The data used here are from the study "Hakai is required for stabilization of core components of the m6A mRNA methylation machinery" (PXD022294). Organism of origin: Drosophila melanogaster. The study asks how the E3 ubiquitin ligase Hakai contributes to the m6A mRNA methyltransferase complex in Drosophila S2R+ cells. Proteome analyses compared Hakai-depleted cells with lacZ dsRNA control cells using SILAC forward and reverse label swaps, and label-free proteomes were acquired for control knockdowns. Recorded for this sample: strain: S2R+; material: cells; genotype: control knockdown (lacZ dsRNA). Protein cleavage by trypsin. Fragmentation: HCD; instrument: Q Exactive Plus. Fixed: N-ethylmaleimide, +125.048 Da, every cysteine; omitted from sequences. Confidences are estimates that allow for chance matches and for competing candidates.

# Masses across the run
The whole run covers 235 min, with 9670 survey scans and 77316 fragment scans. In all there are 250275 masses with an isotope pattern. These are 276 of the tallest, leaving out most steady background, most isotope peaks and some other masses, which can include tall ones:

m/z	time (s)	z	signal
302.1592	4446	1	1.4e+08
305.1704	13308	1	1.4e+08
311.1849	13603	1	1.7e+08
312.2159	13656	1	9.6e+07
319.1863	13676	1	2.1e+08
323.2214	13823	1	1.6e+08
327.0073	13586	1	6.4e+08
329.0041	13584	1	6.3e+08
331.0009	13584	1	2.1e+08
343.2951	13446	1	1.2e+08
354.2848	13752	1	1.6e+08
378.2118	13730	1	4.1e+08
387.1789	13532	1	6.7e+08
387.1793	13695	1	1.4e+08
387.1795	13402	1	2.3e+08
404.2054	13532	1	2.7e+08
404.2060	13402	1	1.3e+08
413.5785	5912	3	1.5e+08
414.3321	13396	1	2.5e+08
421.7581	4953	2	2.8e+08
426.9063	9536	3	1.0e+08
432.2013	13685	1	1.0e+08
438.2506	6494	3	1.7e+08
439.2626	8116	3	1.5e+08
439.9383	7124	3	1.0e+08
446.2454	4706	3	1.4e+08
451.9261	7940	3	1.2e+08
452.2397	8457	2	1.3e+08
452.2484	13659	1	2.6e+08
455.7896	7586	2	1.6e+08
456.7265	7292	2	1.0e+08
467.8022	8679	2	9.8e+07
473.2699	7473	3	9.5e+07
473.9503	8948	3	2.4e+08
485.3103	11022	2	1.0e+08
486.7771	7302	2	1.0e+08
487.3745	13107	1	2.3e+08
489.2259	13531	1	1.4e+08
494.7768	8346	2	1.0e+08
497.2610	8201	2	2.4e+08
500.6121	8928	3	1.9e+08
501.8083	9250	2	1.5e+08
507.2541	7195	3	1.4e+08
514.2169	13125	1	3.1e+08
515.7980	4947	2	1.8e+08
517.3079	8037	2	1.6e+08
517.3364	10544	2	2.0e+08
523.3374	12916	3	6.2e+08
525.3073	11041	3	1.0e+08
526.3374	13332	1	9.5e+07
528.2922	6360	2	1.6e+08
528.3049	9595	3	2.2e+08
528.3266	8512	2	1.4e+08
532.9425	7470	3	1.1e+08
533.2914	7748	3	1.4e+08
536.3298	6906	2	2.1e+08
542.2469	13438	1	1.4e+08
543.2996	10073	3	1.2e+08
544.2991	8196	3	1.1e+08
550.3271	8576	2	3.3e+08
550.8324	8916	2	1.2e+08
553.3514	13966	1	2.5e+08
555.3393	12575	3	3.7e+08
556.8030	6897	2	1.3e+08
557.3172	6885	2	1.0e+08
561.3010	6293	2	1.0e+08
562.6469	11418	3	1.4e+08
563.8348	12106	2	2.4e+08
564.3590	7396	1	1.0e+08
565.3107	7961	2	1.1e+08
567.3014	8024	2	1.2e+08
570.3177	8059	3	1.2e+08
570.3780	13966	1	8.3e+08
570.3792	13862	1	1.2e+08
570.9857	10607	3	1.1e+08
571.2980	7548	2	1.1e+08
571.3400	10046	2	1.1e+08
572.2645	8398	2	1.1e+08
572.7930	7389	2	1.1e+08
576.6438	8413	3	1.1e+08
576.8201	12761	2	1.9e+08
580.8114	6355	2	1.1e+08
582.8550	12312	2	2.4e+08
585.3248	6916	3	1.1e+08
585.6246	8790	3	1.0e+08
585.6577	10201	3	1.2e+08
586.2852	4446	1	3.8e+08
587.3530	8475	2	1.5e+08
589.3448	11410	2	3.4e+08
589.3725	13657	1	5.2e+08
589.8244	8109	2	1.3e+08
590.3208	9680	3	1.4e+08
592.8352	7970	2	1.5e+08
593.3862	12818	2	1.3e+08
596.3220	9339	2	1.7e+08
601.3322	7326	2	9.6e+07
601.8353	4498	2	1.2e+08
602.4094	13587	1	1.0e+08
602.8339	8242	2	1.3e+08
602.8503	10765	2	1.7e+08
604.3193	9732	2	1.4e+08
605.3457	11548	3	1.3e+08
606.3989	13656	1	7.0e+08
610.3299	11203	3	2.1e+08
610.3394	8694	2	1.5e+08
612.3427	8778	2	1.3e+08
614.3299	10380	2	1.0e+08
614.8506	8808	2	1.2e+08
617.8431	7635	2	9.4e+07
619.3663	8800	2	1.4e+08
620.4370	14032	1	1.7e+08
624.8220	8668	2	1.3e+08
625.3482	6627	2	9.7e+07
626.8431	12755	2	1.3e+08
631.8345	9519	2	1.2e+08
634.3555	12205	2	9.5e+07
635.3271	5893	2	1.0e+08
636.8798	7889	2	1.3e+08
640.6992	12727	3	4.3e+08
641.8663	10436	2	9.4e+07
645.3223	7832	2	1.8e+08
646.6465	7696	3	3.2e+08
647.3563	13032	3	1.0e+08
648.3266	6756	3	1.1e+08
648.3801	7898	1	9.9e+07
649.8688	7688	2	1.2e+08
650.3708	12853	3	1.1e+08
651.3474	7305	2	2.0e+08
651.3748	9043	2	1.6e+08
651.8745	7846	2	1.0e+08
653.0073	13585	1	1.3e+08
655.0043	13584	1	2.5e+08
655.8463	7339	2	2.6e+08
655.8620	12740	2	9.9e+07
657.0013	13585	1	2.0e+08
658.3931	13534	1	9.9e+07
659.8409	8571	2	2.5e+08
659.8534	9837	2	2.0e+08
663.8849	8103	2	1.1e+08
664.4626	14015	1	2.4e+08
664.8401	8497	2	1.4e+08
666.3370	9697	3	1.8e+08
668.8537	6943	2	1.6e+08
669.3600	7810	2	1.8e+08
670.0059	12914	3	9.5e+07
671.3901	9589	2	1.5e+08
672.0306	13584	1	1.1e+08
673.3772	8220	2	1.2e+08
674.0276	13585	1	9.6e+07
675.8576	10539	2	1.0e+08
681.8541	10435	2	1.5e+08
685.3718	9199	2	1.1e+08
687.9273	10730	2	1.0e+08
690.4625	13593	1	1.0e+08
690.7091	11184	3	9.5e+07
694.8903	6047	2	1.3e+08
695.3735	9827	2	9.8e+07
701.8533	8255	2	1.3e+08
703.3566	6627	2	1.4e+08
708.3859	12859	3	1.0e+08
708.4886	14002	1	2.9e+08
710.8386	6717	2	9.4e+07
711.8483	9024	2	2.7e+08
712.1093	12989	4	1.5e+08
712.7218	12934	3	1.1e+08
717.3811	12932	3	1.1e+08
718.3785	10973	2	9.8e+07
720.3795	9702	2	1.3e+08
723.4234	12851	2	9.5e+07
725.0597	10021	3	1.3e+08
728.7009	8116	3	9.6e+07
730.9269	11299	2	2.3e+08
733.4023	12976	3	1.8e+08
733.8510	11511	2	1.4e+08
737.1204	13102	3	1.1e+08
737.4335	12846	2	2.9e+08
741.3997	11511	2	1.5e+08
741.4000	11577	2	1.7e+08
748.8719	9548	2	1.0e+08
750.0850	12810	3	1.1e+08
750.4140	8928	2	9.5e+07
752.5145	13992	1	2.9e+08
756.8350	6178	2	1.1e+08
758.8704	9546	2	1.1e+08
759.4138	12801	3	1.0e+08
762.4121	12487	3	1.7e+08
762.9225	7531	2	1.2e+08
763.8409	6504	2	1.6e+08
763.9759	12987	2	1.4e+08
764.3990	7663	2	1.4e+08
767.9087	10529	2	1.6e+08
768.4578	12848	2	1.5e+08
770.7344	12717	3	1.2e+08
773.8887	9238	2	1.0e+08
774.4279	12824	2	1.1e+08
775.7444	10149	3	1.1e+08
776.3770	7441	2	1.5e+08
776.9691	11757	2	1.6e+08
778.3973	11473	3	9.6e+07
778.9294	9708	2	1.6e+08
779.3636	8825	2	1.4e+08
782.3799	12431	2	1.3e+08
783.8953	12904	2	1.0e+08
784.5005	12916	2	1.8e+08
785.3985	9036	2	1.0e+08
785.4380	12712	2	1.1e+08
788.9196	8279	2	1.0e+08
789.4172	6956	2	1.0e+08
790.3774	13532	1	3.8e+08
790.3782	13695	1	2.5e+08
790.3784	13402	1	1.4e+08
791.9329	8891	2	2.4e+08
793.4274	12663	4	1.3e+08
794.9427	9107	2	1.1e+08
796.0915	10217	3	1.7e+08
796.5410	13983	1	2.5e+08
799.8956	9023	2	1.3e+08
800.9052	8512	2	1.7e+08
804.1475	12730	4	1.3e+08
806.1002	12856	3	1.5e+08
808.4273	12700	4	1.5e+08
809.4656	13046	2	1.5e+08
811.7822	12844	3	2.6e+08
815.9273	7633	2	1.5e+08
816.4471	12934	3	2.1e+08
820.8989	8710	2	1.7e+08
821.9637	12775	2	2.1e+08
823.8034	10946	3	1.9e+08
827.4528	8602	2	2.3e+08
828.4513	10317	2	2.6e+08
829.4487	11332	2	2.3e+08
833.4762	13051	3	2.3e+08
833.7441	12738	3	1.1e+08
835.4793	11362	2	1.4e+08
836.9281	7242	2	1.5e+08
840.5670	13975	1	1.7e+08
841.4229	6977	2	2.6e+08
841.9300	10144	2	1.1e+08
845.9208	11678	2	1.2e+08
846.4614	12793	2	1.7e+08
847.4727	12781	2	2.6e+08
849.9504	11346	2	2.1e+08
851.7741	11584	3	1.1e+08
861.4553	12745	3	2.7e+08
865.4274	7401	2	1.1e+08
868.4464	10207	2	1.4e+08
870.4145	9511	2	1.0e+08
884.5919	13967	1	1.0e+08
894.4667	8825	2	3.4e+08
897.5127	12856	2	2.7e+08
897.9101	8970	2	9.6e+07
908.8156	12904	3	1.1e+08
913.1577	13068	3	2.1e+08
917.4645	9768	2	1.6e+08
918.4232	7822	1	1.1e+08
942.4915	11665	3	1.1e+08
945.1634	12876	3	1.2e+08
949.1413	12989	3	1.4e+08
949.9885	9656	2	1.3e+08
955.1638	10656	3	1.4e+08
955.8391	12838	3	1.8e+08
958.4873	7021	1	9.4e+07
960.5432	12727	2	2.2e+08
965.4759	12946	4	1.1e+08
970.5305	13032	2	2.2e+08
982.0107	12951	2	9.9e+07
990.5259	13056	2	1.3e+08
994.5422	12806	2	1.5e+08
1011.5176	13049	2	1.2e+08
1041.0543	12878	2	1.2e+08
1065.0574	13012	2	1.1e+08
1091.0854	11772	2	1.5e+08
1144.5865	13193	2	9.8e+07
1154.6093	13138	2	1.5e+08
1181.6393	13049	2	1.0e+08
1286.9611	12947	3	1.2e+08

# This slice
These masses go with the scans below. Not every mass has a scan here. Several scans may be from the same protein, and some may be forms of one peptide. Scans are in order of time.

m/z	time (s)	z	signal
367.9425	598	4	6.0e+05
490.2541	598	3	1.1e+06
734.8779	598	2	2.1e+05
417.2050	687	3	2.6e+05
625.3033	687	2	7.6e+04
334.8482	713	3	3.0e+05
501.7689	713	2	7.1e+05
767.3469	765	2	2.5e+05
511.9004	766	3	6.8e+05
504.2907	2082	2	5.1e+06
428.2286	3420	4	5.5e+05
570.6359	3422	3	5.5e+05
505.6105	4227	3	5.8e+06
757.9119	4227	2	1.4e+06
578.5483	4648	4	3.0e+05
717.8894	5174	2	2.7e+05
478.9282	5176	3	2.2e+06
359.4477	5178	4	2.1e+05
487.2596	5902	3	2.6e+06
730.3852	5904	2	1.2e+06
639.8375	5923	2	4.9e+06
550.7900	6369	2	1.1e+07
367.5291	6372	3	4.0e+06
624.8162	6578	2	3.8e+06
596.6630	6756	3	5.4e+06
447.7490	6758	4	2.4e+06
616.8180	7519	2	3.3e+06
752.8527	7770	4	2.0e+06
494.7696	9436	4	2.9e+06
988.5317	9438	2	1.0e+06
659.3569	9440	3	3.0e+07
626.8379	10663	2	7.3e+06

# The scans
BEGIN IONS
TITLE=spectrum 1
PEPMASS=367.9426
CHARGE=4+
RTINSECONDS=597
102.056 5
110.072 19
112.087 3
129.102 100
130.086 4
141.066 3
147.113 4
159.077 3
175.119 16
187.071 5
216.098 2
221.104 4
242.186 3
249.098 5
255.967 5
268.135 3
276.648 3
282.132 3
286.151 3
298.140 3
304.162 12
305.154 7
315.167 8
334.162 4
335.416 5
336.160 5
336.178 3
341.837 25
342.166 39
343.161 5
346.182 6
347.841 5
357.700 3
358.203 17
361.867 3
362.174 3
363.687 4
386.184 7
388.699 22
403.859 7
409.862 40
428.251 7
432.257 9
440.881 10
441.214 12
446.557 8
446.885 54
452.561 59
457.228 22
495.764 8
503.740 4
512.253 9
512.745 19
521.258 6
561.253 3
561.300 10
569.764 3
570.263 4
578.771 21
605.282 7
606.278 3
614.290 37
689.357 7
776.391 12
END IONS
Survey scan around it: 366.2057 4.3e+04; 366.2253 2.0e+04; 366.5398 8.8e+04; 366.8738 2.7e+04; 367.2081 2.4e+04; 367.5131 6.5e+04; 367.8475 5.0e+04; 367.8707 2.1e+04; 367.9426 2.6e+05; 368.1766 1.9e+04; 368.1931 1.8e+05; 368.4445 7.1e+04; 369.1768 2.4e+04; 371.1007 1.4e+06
Sequence: IKADQHSQEKER
Match confidence: very high
Peak labels: E immonium (102.056), H immonium (110.072), R-NH3 immonium (112.087), int(AD-CO) (159.077), y1 (175.119), int(AD) (187.071), int(SQ) (216.098), b2 (242.186), y2-H2O (286.151), y2 (304.162), y7 3+ (305.154), int(KAD) (315.167), y5-H2O 2+ (336.178), y8 3+ (347.841), precursor-NH3 4+ (363.687), y9 3+ (386.184), y6 2+ (388.699), y10 3+ (409.862), b4 (428.251), y3 (432.257), y11 3+ (452.561), y7 2+ (457.228), y8-H2O 2+ (512.253), y8-NH3 2+ (512.745), y8 2+ (521.258), y4 (561.300), y9-H2O 2+ (569.764), y9-NH3 2+ (570.263), y9 2+ (578.771), y10-H2O 2+ (605.282), y10 2+ (614.290), y5 (689.357), y6 (776.391)

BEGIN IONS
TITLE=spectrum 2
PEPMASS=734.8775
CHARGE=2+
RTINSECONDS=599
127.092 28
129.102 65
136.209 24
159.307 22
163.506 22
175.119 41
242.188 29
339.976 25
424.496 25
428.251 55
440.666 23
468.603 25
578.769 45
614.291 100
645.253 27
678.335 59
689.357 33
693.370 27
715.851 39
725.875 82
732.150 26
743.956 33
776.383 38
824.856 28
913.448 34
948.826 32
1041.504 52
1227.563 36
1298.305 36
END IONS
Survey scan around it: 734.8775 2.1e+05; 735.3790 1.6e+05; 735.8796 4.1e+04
The same neutral mass as scan 1, in a different charge state and at about the same time. The peaks in common include that scan's b2, b4, y1, y5, y6, y9 2+ and y10 2+.
Sequence: IKADQHSQEKER
Match confidence: very high
Peak labels: y1 (175.119), b2 (242.188), b4 (428.251), y9 2+ (578.769), y10 2+ (614.291), y11 2+ (678.335), y5 (689.357), b6 (693.370), precursor-H2O 2+ (725.875), y6 (776.383), y7 (913.448), y8 (1041.504), y10 (1227.563)

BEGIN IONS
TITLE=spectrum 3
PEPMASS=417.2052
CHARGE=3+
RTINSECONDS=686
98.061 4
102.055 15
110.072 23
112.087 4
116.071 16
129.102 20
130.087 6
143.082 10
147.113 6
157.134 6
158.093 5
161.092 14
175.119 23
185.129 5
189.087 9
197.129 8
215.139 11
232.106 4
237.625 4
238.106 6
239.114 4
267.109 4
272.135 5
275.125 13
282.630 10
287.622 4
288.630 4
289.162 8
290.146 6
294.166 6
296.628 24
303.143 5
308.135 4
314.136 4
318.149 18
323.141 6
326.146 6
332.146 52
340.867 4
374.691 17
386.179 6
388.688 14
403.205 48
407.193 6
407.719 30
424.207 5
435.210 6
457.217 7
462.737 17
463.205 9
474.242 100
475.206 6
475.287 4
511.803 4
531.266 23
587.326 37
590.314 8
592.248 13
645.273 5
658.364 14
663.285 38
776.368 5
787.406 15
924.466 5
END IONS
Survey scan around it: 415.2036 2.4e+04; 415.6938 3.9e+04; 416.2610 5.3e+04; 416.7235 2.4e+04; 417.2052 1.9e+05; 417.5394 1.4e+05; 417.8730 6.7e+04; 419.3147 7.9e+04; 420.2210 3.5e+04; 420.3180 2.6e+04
Sequence: STHHEALANNR
Match confidence: very high
Peak labels: E immonium (102.055), H immonium (110.072), R-NH3 immonium (112.087), int(AL-CO) (157.134), y1-NH3 (158.093), a2 (161.092), y1 (175.119), int(AL) (185.129), b2 (189.087), b4 2+ (232.106), y4 2+ (237.625), int(TH) (239.114), int(HE) (267.109), y2-NH3 (272.135), int(HH) (275.125), b5-H2O 2+ (287.622), y2 (289.162), y5 2+ (294.166), b5 2+ (296.628), b3-H2O (308.135), b6-H2O 2+ (323.141), b3 (326.146), b6 2+ (332.146), y3-NH3 (386.179), b7 2+ (388.688), y3 (403.205), b8 2+ (424.207), a4 (435.210), y4-NH3 (457.217), y8 2+ (462.737), b4 (463.205), y4 (474.242), int(HHEA) (475.206), y9 2+ (531.266), y5 (587.326), b5 (592.248), b6-H2O (645.273), y6 (658.364), b6 (663.285), b7 (776.368), y7 (787.406), y8 (924.466)

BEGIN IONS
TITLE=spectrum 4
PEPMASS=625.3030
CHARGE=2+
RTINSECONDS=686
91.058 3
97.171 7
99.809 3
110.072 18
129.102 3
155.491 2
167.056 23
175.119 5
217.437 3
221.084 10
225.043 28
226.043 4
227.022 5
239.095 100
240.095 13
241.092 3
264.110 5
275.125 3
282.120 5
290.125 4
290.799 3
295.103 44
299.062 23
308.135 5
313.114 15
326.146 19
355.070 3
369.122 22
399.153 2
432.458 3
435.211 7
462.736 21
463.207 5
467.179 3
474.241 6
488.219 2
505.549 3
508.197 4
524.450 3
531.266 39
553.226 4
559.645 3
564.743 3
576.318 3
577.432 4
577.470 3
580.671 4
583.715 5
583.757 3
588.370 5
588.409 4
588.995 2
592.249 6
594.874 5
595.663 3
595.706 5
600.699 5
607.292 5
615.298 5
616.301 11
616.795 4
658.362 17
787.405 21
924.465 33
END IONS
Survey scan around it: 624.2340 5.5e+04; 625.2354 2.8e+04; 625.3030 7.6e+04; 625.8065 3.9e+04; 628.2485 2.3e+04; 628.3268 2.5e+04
The same neutral mass as scan 3, at another charge and at about the same time. Shared peaks include that scan's b5, y1, y4, y6, y7, y8, y8 2+ and y9 2+.
Sequence: STHHEALANNR
Match confidence: very high
Peak labels: H immonium (110.072), y1 (175.119), b3-H2O (308.135), b3 (326.146), a4 (435.211), y8 2+ (462.736), b4 (463.207), y4 (474.241), y9 2+ (531.266), b5 (592.249), precursor-H2O 2+ (616.301), precursor-NH3 2+ (616.795), y6 (658.362), y7 (787.405), y8 (924.465)

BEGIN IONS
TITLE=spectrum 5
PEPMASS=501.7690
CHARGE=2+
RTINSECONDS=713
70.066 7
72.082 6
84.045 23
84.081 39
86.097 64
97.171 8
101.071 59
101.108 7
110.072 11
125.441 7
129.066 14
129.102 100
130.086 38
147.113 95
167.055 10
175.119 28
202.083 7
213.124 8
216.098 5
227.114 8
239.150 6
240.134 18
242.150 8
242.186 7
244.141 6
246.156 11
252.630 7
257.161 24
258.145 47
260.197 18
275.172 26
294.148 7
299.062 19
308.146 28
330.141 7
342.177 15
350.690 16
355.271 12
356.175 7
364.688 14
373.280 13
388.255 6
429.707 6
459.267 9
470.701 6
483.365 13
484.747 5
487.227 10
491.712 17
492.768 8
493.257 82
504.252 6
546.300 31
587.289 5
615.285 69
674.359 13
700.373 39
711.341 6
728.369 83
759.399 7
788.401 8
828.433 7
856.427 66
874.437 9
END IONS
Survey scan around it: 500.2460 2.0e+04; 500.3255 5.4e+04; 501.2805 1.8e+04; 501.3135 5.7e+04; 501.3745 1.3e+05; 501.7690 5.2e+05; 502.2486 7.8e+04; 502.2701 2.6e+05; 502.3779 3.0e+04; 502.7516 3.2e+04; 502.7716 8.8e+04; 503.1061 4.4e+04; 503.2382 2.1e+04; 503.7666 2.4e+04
Sequence: SRENQLQK
Match confidence: very high
Peak labels: E-H2O immonium (84.045), K-NH3 immonium (84.081), L/I immonium (86.097), Q immonium (101.071), K immonium (101.108), y1-H2O (129.102), y1-NH3 (130.086), y1 (147.113), b2-NH3 (227.114), int(QL) (242.150), b2 (244.141), y2-H2O (257.161), y2-NH3 (258.145), y2 (275.172), b5 2+ (308.146), b6-NH3 2+ (356.175), b6 2+ (364.688), y3 (388.255), b4 (487.227), precursor-H2O 2+ (492.768), precursor-NH3 2+ (493.257), a5 (587.289), b5 (615.285), a6 (700.373), b6-NH3 (711.341), b6 (728.369), y6 (759.399), a7 (828.433), b7 (856.427)

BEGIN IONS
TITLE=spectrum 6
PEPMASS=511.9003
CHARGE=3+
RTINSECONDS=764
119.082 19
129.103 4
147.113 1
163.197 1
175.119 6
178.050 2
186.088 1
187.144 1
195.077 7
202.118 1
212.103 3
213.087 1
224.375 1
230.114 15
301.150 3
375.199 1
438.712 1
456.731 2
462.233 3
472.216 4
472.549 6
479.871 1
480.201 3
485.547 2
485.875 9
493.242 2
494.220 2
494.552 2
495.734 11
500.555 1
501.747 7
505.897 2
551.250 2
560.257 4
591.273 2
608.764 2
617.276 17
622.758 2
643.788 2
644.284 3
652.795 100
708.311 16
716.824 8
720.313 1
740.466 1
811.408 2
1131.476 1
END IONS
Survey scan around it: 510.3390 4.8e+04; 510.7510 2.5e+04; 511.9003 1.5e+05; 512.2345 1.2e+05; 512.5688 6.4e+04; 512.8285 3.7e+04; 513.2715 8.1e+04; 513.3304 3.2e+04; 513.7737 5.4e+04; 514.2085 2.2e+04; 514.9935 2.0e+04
Sequence: TQANENREESAER
Match confidence: very high
Peak labels: y1 (175.119), int(AN) (186.088), a2 (202.118), b2-H2O (212.103), b2-NH3 (213.087), b2 (230.114), b3 (301.150), y3 (375.199), y7 2+ (438.712), y4 (462.233), b8 2+ (472.216), y8 2+ (495.734), precursor-H2O 3+ (505.897), y9-H2O 2+ (551.250), y9 2+ (560.257), y5 (591.273), y10-NH3 2+ (608.764), y10 2+ (617.276), y11-H2O 2+ (643.788), y11-NH3 2+ (644.284), y11 2+ (652.795), y12-NH3 2+ (708.311), y12 2+ (716.824), y6 (720.313)

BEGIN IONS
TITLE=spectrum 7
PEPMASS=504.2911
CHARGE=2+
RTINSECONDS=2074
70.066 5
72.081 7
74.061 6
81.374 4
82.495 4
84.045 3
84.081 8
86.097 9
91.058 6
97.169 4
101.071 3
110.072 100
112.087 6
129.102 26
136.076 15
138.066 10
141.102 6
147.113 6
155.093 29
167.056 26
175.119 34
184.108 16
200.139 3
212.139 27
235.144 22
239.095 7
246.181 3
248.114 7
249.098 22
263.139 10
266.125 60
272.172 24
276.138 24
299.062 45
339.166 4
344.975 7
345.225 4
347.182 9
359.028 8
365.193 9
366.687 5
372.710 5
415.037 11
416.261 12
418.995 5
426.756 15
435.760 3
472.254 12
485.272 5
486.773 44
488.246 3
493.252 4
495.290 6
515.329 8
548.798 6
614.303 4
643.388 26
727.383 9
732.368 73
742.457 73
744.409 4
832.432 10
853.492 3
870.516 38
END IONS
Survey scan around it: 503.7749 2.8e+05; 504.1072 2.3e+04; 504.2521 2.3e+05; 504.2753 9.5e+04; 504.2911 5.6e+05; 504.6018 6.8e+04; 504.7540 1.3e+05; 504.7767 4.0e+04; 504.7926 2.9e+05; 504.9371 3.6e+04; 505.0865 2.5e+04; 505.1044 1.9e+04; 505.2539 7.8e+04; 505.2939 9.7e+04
Sequence: HQVQVAVAR
Match confidence: very high
Peak labels: V immonium (72.081), Q-NH3 immonium (84.045), Q immonium (101.071), H immonium (110.072), R-NH3 immonium (112.087), y1 (175.119), b2-H2O (248.114), b2-NH3 (249.098), b2 (266.125), y3 (345.225), b3-H2O (347.182), b3 (365.193), b7-H2O 2+ (372.710), y4 (416.261), y8 2+ (435.760), b4 (493.252), precursor-H2O 2+ (495.290), y5 (515.329), y6 (643.388), y7 (742.457), b7-H2O (744.409), y8-NH3 (853.492), y8 (870.516)

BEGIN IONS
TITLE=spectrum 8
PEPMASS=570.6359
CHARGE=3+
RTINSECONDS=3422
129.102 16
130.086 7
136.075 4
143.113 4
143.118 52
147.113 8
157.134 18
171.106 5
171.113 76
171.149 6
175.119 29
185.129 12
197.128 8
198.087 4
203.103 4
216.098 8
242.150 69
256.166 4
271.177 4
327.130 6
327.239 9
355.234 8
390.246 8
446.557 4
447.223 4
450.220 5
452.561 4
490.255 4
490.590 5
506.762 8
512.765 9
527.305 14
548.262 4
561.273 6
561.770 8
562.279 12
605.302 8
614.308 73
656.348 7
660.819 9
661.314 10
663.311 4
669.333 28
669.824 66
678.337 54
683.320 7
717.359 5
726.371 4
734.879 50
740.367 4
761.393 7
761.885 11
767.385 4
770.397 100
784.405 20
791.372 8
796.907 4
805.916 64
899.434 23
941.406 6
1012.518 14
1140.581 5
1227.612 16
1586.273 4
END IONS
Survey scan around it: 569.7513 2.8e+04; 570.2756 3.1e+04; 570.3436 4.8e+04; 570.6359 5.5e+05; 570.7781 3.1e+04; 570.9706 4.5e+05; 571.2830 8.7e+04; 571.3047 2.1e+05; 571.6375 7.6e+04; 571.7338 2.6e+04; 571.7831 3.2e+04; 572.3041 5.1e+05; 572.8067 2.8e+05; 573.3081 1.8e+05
Sequence: VAALQSQLDQEHSKR
Match confidence: very high
Peak labels: a2 (143.118), int(AL-CO) (157.134), b2 (171.113), y1 (175.119), int(AL) (185.129), int(QS-H2O) (198.087), int(QS) (216.098), b3 (242.150), int(AAL) (256.166), a4 (327.239), b4 (355.234), y3 (390.246), y7 2+ (450.220), y12 3+ (490.255), y12 3+ isotope (490.590), y8 2+ (506.762), y4 (527.305), y9-NH3 2+ (562.279), y10-H2O 2+ (605.302), y10 2+ (614.308), y5 (656.348), y11-H2O 2+ (669.333), y11-NH3 2+ (669.824), y11 2+ (678.337), y12-NH3 2+ (726.371), y12 2+ (734.879), y13-H2O 2+ (761.393), y13-NH3 2+ (761.885), y6-NH3 (767.385), y13 2+ (770.397), y6 (784.405), y14-H2O 2+ (796.907), y14 2+ (805.916), y7 (899.434), y8 (1012.518), y9 (1140.581), y10 (1227.612)

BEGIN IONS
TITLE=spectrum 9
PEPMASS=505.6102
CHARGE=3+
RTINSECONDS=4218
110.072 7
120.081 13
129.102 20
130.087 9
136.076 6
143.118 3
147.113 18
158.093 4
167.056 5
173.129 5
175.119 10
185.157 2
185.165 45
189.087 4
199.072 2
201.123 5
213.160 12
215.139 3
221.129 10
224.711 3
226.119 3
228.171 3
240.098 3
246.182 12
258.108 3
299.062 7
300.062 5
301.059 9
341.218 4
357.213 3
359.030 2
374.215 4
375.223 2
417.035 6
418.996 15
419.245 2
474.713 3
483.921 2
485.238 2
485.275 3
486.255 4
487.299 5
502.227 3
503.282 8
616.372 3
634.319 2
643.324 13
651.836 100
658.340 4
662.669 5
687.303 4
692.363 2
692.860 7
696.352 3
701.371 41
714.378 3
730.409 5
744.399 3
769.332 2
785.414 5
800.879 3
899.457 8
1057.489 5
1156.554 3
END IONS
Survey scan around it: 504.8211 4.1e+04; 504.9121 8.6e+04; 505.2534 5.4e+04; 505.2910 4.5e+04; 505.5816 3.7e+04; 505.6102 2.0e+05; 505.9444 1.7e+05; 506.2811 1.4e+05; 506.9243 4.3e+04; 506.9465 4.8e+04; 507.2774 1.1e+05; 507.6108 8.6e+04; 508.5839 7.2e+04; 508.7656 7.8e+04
Sequence: LVSREEANLQEVK
Match confidence: very high
Peak labels: y1-H2O (129.102), y1-NH3 (130.087), y1 (147.113), a2 (185.165), b2 (213.160), y2-H2O (228.171), int(QE-H2O) (240.098), y2 (246.182), int(QE) (258.108), y3-H2O (357.213), y3 (375.223), int(NLQE) (485.238), y4-H2O (485.275), y4-NH3 (486.255), int(SREE) (502.227), y4 (503.282), y5 (616.372), y11-NH3 2+ (643.324), y11 2+ (651.836), y12-H2O 2+ (692.363), y12-NH3 2+ (692.860), y12 2+ (701.371), b6 (714.378), y6 (730.409), b7 (785.414), b8 (899.457)

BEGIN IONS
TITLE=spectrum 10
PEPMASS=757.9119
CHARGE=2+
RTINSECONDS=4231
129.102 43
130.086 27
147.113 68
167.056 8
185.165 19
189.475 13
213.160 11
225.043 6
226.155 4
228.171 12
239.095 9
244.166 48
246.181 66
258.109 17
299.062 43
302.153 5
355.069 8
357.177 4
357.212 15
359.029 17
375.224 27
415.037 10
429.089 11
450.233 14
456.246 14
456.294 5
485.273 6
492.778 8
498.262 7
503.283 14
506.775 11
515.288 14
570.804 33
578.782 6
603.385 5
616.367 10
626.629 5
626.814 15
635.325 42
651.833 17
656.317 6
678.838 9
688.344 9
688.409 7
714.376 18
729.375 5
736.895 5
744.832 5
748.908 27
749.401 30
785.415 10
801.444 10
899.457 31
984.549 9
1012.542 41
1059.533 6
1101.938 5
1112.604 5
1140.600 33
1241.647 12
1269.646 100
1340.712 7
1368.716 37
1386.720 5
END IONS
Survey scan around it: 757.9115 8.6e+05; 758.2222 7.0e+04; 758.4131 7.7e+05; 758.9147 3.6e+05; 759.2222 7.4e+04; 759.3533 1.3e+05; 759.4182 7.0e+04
The same neutral mass as scan 9, at another charge and at about the same time. The peaks in common include scan 9's b7, b8, y1, y2, y3, y4, y5 and y11 2+.
Sequence: LVSREEANLQEVK
Match confidence: very high
Peak labels: y1-H2O (129.102), y1-NH3 (130.086), y1 (147.113), a2 (185.165), b2 (213.160), y2-H2O (228.171), y2 (246.181), int(QE) (258.109), int(QEV) (357.177), y3-H2O (357.212), y3 (375.224), b8 2+ (450.233), b4 (456.294), y4-H2O (485.273), b9-NH3 2+ (498.262), y4 (503.283), b9 2+ (506.775), b10 2+ (570.804), y5 (616.367), b11-NH3 2+ (626.814), b11 2+ (635.325), y11 2+ (651.833), b6 (714.376), precursor-H2O 2+ (748.908), precursor-NH3 2+ (749.401), b7 (785.415), y7 (801.444), b8 (899.457), a9 (984.549), b9 (1012.542), y9 (1059.533), a10 (1112.604), b10 (1140.600), a11 (1241.647), b11 (1269.646), a12 (1340.712), b12 (1368.716)

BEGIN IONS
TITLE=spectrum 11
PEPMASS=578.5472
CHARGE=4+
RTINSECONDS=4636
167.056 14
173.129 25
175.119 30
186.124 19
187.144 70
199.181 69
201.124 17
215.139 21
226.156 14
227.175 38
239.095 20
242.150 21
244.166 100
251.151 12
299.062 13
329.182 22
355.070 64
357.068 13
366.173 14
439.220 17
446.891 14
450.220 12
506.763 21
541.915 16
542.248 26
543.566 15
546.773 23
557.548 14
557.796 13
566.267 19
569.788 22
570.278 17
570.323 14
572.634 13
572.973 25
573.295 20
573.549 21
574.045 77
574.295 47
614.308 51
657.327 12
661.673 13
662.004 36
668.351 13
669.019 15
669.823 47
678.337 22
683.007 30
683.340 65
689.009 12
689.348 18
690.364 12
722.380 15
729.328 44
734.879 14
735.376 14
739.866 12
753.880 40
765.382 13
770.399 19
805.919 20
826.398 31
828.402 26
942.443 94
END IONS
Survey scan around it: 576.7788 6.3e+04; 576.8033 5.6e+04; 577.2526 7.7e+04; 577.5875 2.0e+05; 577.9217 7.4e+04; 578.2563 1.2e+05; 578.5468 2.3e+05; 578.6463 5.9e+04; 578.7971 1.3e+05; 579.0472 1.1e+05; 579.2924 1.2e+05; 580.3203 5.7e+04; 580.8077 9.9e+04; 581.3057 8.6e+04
Compared with scan 8, this peptide measures about 601.27 Da heavier. Shared peaks include that scan's y1, y7 2+, y8 2+, y10 2+, y11 2+, y12 2+, y13 2+ and y14 2+.
Sequence: QESEKVAALQSQLDQEHSKR
Match confidence: high
Peak labels: y1 (175.119), int(VAA) (242.150), int(LQS) (329.182), y7 2+ (450.220), y8 2+ (506.763), precursor-H2O 4+ (574.045), precursor-NH3 4+ (574.295), y10 2+ (614.308), y11-NH3 2+ (669.823), y11 2+ (678.337), b6-H2O (683.340), y12 2+ (734.879), y12 2+ isotope (735.376), y13 2+ (770.399), y14 2+ (805.919), b8-NH3 (826.398)

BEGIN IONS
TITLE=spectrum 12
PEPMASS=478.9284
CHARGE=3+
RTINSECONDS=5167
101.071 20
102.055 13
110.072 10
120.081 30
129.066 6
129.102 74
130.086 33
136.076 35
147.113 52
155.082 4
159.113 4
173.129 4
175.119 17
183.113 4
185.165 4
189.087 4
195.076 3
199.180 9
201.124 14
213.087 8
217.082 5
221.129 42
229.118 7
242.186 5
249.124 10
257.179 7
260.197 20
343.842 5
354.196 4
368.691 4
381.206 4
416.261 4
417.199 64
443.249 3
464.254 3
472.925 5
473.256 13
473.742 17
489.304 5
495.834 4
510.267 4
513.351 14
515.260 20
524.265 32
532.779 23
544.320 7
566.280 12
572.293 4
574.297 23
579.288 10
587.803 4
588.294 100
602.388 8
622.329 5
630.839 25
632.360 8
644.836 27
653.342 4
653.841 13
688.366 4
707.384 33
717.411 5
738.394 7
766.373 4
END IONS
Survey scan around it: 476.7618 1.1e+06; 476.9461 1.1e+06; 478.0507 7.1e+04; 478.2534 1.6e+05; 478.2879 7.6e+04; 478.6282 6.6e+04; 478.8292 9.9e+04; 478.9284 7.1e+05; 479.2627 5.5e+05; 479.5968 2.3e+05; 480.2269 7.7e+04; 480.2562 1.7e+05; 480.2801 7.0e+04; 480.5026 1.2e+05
Sequence: RRFEEDLTQLK
Match confidence: very high
Peak labels: Q immonium (101.071), E immonium (102.055), F immonium (120.081), y1-H2O (129.102), y1-NH3 (130.086), y1 (147.113), int(DL-CO) (201.124), int(DL) (229.118), y2-H2O (242.186), y2 (260.197), b6 2+ (417.199), b3-NH3 (443.249), precursor-H2O 3+ (472.925), precursor-NH3 3+ (473.256), b7 2+ (473.742), y4 (489.304), b8-H2O 2+ (515.260), b8 2+ (524.265), b4-NH3 (572.293), b9-H2O 2+ (579.288), b9 2+ (588.294), y5 (602.388), y10-H2O 2+ (630.839), b10 2+ (644.836), y6 (717.411)

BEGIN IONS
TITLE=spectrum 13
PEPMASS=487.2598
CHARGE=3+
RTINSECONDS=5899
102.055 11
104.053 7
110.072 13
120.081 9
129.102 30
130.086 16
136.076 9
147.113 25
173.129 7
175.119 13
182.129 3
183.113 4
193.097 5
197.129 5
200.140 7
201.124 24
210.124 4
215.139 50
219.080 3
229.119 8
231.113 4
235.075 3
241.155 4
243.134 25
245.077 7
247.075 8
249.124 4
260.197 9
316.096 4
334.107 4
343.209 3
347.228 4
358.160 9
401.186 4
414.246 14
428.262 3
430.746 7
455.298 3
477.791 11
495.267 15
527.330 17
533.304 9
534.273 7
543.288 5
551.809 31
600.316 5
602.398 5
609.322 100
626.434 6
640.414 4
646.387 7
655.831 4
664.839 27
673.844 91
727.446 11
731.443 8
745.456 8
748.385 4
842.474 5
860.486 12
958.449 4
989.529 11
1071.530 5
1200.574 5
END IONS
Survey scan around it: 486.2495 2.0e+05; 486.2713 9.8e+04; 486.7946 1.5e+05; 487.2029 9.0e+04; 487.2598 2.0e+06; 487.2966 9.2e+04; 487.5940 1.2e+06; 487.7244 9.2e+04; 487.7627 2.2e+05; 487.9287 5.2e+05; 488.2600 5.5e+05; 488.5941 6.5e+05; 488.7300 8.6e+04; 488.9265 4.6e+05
Sequence: IEDLEEERVSLK
Match confidence: very high
Peak labels: E immonium (102.055), y1-H2O (129.102), y1-NH3 (130.086), y1 (147.113), int(SL-CO) (173.129), int(SL-H2O) (183.113), int(SL) (201.124), a2 (215.139), int(DL) (229.119), b2 (243.134), int(ED) (245.077), y2 (260.197), int(RVS) (343.209), y3 (347.228), b3 (358.160), y7 2+ (430.746), y8 2+ (495.267), y9 2+ (551.809), y10-H2O 2+ (600.316), y5 (602.398), y10 2+ (609.322), y11-H2O 2+ (664.839), y11 2+ (673.844), y6 (731.443), y7-H2O (842.474), y7 (860.486), y8 (989.529), b10 (1200.574)

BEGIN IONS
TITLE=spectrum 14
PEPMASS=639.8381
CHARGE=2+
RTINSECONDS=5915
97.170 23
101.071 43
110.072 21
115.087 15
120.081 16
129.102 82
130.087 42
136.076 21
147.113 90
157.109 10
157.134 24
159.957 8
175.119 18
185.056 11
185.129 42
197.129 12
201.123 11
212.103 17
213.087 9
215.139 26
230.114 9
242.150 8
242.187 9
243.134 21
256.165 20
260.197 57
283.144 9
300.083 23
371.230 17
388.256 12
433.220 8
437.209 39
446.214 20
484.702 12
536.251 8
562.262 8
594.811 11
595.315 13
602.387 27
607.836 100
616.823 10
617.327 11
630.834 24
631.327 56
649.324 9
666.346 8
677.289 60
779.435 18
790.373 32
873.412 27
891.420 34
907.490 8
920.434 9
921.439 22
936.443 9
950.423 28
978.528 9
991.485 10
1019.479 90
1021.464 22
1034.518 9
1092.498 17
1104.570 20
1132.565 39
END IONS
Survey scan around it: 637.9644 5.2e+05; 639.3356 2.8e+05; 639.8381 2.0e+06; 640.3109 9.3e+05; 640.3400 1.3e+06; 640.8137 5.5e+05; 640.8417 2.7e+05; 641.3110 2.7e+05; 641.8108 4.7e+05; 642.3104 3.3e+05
Against scan 12, this peptide measures about 156.10 Da lighter. Recurring here: that scan's y1, y2 and y5. Shifted by that mass, divided by the ion's charge: scan 12's b8 2+ to 446.214 (b7 2+ here).
Sequence: RFEEDLTQLK
Match confidence: very high
Peak labels: Q immonium (101.071), F immonium (120.081), y1-H2O (129.102), y1-NH3 (130.087), y1 (147.113), int(LT-H2O) (197.129), int(TQ-H2O) (212.103), int(LT) (215.139), int(TQ) (230.114), int(QL) (242.150), y2-H2O (242.187), y2 (260.197), y3-NH3 (371.230), y3 (388.256), b3 (433.220), b7-H2O 2+ (437.209), b7 2+ (446.214), b4 (562.262), y5 (602.387), precursor-H2O 2+ (630.834), precursor-NH3 2+ (631.327), b5 (677.289), b6 (790.373), b7-H2O (873.412), b7 (891.420), a8 (991.485), b8 (1019.479), a9 (1104.570), b9 (1132.565)

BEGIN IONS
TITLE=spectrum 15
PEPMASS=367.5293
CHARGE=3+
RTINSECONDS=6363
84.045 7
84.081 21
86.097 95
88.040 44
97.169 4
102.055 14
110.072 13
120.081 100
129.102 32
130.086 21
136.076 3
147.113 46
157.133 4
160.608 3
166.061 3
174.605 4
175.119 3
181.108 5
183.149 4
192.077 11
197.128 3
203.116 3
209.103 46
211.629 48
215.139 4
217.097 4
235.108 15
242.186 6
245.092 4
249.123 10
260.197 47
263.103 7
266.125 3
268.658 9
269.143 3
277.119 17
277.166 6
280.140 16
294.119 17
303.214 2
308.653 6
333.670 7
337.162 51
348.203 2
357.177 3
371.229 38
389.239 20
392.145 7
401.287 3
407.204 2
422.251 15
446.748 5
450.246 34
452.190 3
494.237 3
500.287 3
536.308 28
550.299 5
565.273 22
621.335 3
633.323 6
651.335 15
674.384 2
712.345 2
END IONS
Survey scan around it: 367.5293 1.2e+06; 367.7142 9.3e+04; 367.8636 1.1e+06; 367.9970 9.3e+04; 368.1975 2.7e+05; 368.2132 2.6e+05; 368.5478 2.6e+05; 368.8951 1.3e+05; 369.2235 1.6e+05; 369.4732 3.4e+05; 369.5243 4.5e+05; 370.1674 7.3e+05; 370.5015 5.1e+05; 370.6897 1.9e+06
Sequence: AHAGLDFELK
Match confidence: very high
Peak labels: E-H2O immonium (84.045), K-NH3 immonium (84.081), L/I immonium (86.097), D immonium (88.040), E immonium (102.055), H immonium (110.072), F immonium (120.081), y1-H2O (129.102), y1-NH3 (130.086), y1 (147.113), a2 (181.108), b2 (209.103), int(DF-CO) (235.108), y2-H2O (242.186), int(FE-CO) (249.123), y2 (260.197), int(DF) (263.103), int(HAG) (266.125), y4 2+ (268.658), int(FE) (277.119), b3 (280.140), b4 (337.162), int(AGLD) (357.177), y3-H2O (371.229), y3 (389.239), int(DFE) (392.145), a5 (422.251), y8 2+ (446.748), b5 (450.246), y4 (536.308), b6 (565.273), y5-H2O (633.323), y5 (651.335), b7 (712.345)

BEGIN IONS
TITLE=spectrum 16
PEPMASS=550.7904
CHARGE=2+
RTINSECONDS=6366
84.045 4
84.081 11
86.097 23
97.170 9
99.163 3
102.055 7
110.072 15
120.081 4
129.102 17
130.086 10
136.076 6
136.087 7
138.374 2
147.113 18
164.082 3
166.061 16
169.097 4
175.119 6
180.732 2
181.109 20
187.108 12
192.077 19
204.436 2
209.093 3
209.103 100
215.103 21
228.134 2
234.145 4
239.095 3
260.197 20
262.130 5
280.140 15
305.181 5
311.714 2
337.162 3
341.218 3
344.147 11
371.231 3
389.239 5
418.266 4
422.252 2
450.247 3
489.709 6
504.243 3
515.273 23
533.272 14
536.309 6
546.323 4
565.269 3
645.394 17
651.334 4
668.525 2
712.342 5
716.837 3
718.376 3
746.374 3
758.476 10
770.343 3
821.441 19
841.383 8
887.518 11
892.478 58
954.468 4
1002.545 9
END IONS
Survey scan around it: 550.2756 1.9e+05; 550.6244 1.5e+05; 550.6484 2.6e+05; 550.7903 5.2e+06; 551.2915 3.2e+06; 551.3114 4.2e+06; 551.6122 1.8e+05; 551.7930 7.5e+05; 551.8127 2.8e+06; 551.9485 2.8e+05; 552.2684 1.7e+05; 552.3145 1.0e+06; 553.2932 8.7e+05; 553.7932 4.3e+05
The same neutral mass as scan 15, in a different charge state and at about the same time. Shared peaks include that scan's b5, b6, b7, y1, y2, y3, y4 and y5.
Sequence: AHAGLDFELK
Match confidence: very high
Peak labels: E-H2O immonium (84.045), K-NH3 immonium (84.081), L/I immonium (86.097), E immonium (102.055), H immonium (110.072), F immonium (120.081), y1-H2O (129.102), y1-NH3 (130.086), y1 (147.113), a2 (181.109), b2 (209.103), y2 (260.197), b3-H2O (262.130), b3 (280.140), b4 (337.162), y3-H2O (371.231), y3 (389.239), a5 (422.252), b5 (450.247), y9 2+ (515.273), y4 (536.309), b6 (565.269), y5 (651.334), b7 (712.342), y7 (821.441), b8 (841.383), y8 (892.478), b9 (954.468)
Probable second peptide in the scan: VDEIVQLASK [z=2] - b2 (215.103), y2 (234.145), y3 (305.181), b3 (344.147), y4 (418.266), y5 (546.323), y6 (645.394), y7 (758.476), y8 (887.518), y9 (1002.545)

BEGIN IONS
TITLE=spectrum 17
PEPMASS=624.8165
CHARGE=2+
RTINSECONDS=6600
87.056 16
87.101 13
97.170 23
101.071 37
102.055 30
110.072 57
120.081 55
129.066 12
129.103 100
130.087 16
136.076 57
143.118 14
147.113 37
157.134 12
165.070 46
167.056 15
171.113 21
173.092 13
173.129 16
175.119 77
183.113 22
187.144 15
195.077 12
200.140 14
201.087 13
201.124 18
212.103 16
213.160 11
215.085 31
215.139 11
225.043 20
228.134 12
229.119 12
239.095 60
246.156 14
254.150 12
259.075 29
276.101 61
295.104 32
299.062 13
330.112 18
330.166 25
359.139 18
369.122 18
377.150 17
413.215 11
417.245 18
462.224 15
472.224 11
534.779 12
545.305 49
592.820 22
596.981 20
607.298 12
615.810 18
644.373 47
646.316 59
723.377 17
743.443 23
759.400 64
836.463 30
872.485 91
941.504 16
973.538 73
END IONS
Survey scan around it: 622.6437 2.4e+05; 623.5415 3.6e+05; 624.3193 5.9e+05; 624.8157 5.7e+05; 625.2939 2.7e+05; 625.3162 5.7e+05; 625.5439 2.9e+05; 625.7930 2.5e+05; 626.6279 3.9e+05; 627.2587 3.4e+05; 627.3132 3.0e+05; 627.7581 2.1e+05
Sequence: M(ox)QTLINDIER
Match confidence: very high
Peak labels: N immonium (87.056), Q immonium (101.071), E immonium (102.055), y1 (175.119), b2-CH4SO (212.103), b2-NH3 (259.075), b2 (276.101), b3-H2O (359.139), b3 (377.150), y3 (417.245), b4-H2O (472.224), precursor-CH4SO 2+ (592.820), precursor-H2O 2+ (615.810), y5 (646.316), y6 (759.400), y7 (872.485), y8 (973.538)

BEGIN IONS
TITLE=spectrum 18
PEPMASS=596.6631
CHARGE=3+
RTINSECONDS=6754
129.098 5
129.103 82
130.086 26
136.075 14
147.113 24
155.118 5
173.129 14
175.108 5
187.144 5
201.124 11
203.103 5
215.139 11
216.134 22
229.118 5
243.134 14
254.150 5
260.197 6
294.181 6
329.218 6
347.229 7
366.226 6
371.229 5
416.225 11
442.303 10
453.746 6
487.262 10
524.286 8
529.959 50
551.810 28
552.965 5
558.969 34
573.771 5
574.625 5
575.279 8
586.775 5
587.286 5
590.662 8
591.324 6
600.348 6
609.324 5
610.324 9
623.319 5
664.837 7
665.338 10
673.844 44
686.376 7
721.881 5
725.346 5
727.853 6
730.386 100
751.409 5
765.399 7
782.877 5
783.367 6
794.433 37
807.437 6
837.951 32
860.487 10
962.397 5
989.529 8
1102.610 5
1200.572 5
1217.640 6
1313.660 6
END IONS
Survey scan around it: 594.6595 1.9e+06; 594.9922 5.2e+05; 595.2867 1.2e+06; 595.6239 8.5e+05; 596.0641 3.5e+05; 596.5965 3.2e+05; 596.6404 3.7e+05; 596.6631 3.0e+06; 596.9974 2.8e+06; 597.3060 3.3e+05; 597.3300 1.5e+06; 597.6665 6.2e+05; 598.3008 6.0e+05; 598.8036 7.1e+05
Relative to scan 13, this peptide measures about 328.21 Da heavier. The peaks in common include scan 13's y1, y2, y3, y7, y8, y9 2+, y10 2+ and y11 2+. Shifted by that mass: that scan's b3 to 686.376 (b6 here).
Sequence: LSKIEDLEEERVSLK
Match confidence: very high
Peak labels: y1-H2O (129.103), y1-NH3 (130.086), y1 (147.113), a2 (173.129), b2 (201.124), y4-NH3 2+ (215.139), int(SK) (216.134), int(DL) (229.118), int(IE) (243.134), y2 (260.197), b3 (329.218), y3 (347.229), y6 2+ (366.226), int(KIE) (371.229), b4 (442.303), y12 3+ (487.262), y13 3+ (529.959), y9 2+ (551.810), y14 3+ (558.969), precursor-H2O 3+ (590.662), y10 2+ (609.324), y11-H2O 2+ (664.837), y11-NH3 2+ (665.338), y11 2+ (673.844), b6 (686.376), y12 2+ (730.386), y13 2+ (794.433), y14 2+ (837.951), y7 (860.487), y8 (989.529), y9 (1102.610), y10 (1217.640)

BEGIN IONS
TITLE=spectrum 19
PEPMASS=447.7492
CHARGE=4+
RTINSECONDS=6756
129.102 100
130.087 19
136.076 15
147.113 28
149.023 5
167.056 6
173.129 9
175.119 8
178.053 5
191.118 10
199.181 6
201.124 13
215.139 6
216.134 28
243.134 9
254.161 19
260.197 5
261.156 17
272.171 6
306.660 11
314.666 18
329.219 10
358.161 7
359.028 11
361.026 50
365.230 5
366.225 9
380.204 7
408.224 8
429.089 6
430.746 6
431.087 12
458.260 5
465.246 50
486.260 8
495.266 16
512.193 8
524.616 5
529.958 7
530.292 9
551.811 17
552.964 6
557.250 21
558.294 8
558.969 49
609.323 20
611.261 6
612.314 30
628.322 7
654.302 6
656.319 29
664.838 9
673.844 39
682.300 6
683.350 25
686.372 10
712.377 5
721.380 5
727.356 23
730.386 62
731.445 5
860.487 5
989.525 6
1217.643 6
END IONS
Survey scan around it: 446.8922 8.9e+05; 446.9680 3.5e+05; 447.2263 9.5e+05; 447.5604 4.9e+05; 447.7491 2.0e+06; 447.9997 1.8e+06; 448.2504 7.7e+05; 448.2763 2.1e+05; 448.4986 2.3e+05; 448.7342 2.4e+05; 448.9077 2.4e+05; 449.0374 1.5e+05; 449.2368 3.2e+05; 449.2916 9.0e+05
Same neutral mass as scan 18, at another charge and at about the same time. The peaks in common include scan 18's y8, y9 2+, y10, y10 2+, y11 2+, y12 2+, y13 3+ and y14 3+.
Sequence: LSKIEDLEEERVSLK
Match confidence: very high
Peak labels: y1-H2O (129.102), y1-NH3 (130.087), y1 (147.113), a2 (173.129), b2 (201.124), y4-NH3 2+ (215.139), y2 (260.197), b3 (329.219), int(IED) (358.161), y6 2+ (366.225), y7 2+ (430.746), int(SKIE) (458.260), y8-H2O 2+ (486.260), y8 2+ (495.266), y13 3+ (529.958), y13 3+ isotope (530.292), y9 2+ (551.811), y14 3+ (558.969), y10 2+ (609.323), y11-H2O 2+ (664.838), y11 2+ (673.844), b6 (686.372), b12-H2O 2+ (712.377), b12 2+ (721.380), y12 2+ (730.386), y6 (731.445), y7 (860.487), y8 (989.525), y10 (1217.643)

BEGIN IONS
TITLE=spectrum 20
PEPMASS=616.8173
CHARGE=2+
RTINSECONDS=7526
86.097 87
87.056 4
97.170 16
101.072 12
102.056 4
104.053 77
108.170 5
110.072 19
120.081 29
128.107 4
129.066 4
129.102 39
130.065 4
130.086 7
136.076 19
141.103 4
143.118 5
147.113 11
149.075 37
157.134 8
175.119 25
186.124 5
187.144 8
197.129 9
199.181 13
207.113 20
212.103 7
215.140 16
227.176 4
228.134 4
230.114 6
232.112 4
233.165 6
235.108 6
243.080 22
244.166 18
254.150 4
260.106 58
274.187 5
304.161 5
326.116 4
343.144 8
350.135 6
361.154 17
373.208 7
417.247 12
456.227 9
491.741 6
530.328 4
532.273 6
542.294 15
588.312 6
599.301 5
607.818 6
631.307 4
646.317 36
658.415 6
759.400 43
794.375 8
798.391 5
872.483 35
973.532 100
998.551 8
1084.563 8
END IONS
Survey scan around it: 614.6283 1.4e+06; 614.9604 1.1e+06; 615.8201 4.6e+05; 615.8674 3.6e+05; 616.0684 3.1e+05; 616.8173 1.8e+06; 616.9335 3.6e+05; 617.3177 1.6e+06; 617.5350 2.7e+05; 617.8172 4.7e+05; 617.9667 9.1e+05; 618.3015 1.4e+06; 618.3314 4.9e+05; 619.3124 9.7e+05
Against scan 17, this peptide measures about 16.00 Da lighter. Shared peaks include that scan's y1, y3, y5, y6, y7 and y8. Shifted by that mass: scan 17's b2 to 260.106, b3 to 361.154.
Sequence: MQTLINDIER
Match confidence: very high
Peak labels: L/I immonium (86.097), N immonium (87.056), Q immonium (101.072), E immonium (102.056), M immonium (104.053), y1 (175.119), int(TL-CO) (187.144), int(TL-H2O) (197.129), int(LI-CO) (199.181), int(QT-H2O) (212.103), int(TL) (215.140), int(LI) (227.176), int(IN) (228.134), int(QT) (230.114), a2 (232.112), b2-NH3 (243.080), b2 (260.106), y2 (304.161), b3-H2O (343.144), b3 (361.154), y3 (417.247), b4-H2O (456.227), y4 (532.273), y9-H2O 2+ (542.294), precursor-H2O 2+ (607.818), y5 (646.317), y6 (759.400), y7 (872.483), y8 (973.532), y9-NH3 (1084.563)

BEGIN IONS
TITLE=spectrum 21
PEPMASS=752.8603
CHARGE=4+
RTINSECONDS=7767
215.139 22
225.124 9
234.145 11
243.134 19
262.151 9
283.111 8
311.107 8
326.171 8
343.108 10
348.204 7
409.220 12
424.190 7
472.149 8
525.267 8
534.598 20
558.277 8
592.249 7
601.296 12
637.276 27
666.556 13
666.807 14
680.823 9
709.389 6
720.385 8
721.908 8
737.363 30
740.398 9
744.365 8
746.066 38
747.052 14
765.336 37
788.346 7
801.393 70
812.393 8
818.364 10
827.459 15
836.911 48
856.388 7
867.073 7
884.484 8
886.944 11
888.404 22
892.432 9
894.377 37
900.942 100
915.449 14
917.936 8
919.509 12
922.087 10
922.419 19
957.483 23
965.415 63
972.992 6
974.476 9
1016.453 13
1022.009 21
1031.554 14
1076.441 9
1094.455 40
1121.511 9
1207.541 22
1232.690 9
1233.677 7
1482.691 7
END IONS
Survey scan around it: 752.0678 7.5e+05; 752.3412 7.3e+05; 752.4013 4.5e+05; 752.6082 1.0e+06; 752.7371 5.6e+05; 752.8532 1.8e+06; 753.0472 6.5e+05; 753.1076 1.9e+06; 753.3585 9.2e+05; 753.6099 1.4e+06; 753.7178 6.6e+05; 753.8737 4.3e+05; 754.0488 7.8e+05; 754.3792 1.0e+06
Sequence: STHHEALANNRELQAQLEAEQCFSR with an M+1 precursor
Match confidence: very high
Peak labels: int(EL-CO) (215.139), int(EL-H2O) (225.124), int(EL) (243.134), y2 (262.151), y3 (409.220), b14 3+ (534.598), b15 3+ (558.277), b5 (592.249), y4 (637.276), b12 2+ (680.823), b13 2+ (737.363), y5 (765.336), b14 2+ (801.393), b15 2+ (836.911), b22 3+ (867.073), b16-NH3 2+ (892.432), y6 (894.377), b16 2+ (900.942), b17 2+ (957.483), y7 (965.415), b18 2+ (1022.009), y8-H2O (1076.441), y8 (1094.455), y9 (1207.541)

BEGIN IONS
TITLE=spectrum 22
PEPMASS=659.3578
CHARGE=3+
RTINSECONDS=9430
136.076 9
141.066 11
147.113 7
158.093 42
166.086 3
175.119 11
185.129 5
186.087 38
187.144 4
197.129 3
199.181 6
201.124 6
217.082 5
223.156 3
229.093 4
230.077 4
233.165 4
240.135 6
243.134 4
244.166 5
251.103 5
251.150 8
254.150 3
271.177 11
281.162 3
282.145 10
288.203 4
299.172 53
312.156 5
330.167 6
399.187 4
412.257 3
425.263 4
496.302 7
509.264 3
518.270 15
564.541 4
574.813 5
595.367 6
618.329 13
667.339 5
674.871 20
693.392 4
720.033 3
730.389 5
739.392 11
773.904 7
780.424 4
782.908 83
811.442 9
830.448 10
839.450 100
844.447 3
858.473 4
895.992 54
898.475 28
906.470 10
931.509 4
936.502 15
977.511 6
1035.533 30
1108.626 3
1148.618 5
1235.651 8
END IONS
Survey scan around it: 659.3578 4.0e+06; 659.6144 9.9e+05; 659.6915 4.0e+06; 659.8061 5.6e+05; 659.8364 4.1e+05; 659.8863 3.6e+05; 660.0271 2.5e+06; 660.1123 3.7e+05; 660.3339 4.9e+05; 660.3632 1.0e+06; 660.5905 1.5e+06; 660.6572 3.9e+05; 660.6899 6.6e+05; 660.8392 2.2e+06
Sequence: NALLSELSLHSSEVAHLR
Match confidence: very high
Peak labels: a2 (158.093), y1 (175.119), int(AL) (185.129), b2 (186.087), int(LS) (201.124), int(SE) (217.082), int(LH-CO) (223.156), int(EL) (243.134), int(LH) (251.150), a3 (271.177), b3-H2O (281.162), b3-NH3 (282.145), y2 (288.203), b3 (299.172), int(LSE-H2O) (312.156), int(LSE) (330.167), b4 (412.257), y3 (425.263), y4 (496.302), y9-H2O 2+ (509.264), y9 2+ (518.270), y10 2+ (574.813), y5 (595.367), y11 2+ (618.329), y12 2+ (674.871), y13-H2O 2+ (730.389), y13 2+ (739.392), y14-H2O 2+ (773.904), y14 2+ (782.908), y7 (811.442), y15-H2O 2+ (830.448), y15 2+ (839.450), y16 2+ (895.992), y8 (898.475), y17 2+ (931.509), y9 (1035.533), y10 (1148.618), y11 (1235.651)

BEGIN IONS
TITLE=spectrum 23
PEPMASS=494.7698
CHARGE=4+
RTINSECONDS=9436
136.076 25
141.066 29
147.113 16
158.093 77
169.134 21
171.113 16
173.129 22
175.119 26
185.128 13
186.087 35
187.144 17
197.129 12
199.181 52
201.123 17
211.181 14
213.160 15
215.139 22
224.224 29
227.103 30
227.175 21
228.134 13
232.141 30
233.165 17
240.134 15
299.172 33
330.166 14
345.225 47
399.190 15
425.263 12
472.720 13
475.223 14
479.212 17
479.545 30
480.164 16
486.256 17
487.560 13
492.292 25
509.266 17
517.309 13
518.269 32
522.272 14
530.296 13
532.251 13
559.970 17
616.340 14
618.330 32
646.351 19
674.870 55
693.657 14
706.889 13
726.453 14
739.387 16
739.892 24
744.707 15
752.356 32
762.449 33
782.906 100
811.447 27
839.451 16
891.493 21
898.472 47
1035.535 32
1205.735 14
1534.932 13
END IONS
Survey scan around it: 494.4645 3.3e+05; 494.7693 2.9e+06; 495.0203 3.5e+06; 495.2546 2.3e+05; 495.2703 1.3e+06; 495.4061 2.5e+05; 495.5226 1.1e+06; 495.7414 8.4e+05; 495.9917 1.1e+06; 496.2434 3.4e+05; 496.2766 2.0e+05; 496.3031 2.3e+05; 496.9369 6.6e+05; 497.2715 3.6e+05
Same neutral mass as scan 22, at another charge and at about the same time. The peaks in common include scan 22's y8, y9, y9 2+, y11 2+, y12 2+, y13 2+, y14 2+ and y15 2+.
Sequence: NALLSELSLHSSEVAHLR
Match confidence: very high
Peak labels: a2 (158.093), y1 (175.119), b2 (186.087), b3 (299.172), int(LSE) (330.166), y3 (425.263), y9-H2O 2+ (509.266), y9 2+ (518.269), y14 3+ (522.272), y15 3+ (559.970), y11 2+ (618.330), y12 2+ (674.870), y13 2+ (739.387), y13 2+ isotope (739.892), y14 2+ (782.906), y7 (811.447), y15 2+ (839.451), y8 (898.472), y9 (1035.535)

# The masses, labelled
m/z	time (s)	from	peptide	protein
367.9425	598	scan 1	IKADQHSQEKER	Rok
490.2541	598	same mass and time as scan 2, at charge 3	IKADQHSQEKER	Rok
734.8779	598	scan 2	IKADQHSQEKER	Rok
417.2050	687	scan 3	STHHEALANNR	Rok
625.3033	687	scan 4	STHHEALANNR	Rok
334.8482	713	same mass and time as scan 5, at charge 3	SRENQLQK	Rok
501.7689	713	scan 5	SRENQLQK	Rok
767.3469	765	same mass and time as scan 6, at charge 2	TQANENREESAER	Rok
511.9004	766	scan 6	TQANENREESAER	Rok
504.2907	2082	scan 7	HQVQVAVAR	Rok
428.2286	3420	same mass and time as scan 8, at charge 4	VAALQSQLDQEHSKR	Rok
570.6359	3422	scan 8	VAALQSQLDQEHSKR	Rok
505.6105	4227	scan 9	LVSREEANLQEVK	Rok
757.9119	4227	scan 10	LVSREEANLQEVK	Rok
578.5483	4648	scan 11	QESEKVAALQSQLDQEHSKR	Rok
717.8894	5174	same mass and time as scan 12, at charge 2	RRFEEDLTQLK	Rok
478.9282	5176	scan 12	RRFEEDLTQLK	Rok
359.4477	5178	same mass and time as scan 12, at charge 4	RRFEEDLTQLK	Rok
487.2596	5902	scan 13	IEDLEEERVSLK	Rok
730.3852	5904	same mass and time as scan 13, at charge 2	IEDLEEERVSLK	Rok
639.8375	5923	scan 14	RFEEDLTQLK	Rok
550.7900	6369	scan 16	AHAGLDFELK	Rok
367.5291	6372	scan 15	AHAGLDFELK	Rok
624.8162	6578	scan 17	M(ox)QTLINDIER	Rok
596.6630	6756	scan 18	LSKIEDLEEERVSLK	Rok
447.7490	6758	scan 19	LSKIEDLEEERVSLK	Rok
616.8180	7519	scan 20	MQTLINDIER	Rok
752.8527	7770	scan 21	STHHEALANNRELQAQLEAEQCFSR with an M+1 precursor	Rok
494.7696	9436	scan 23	NALLSELSLHSSEVAHLR	Rok
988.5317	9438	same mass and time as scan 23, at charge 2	NALLSELSLHSSEVAHLR	Rok
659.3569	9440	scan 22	NALLSELSLHSSEVAHLR	Rok
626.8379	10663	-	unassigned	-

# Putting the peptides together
- Scans 1, 2, 3, 4, 5, 6, 7, 8, 9, 10, 11, 12, 13, 14, 15, 16, 17, 18, 19, 20, 21, 22 and 23: 16 peptides of Rho-associated protein kinase (Rok, Q9U779). These scans cover residues 649-658, 683-692, 713-725, 739-750, 775-820, 830-865 and 869-905 of its 1390 residues.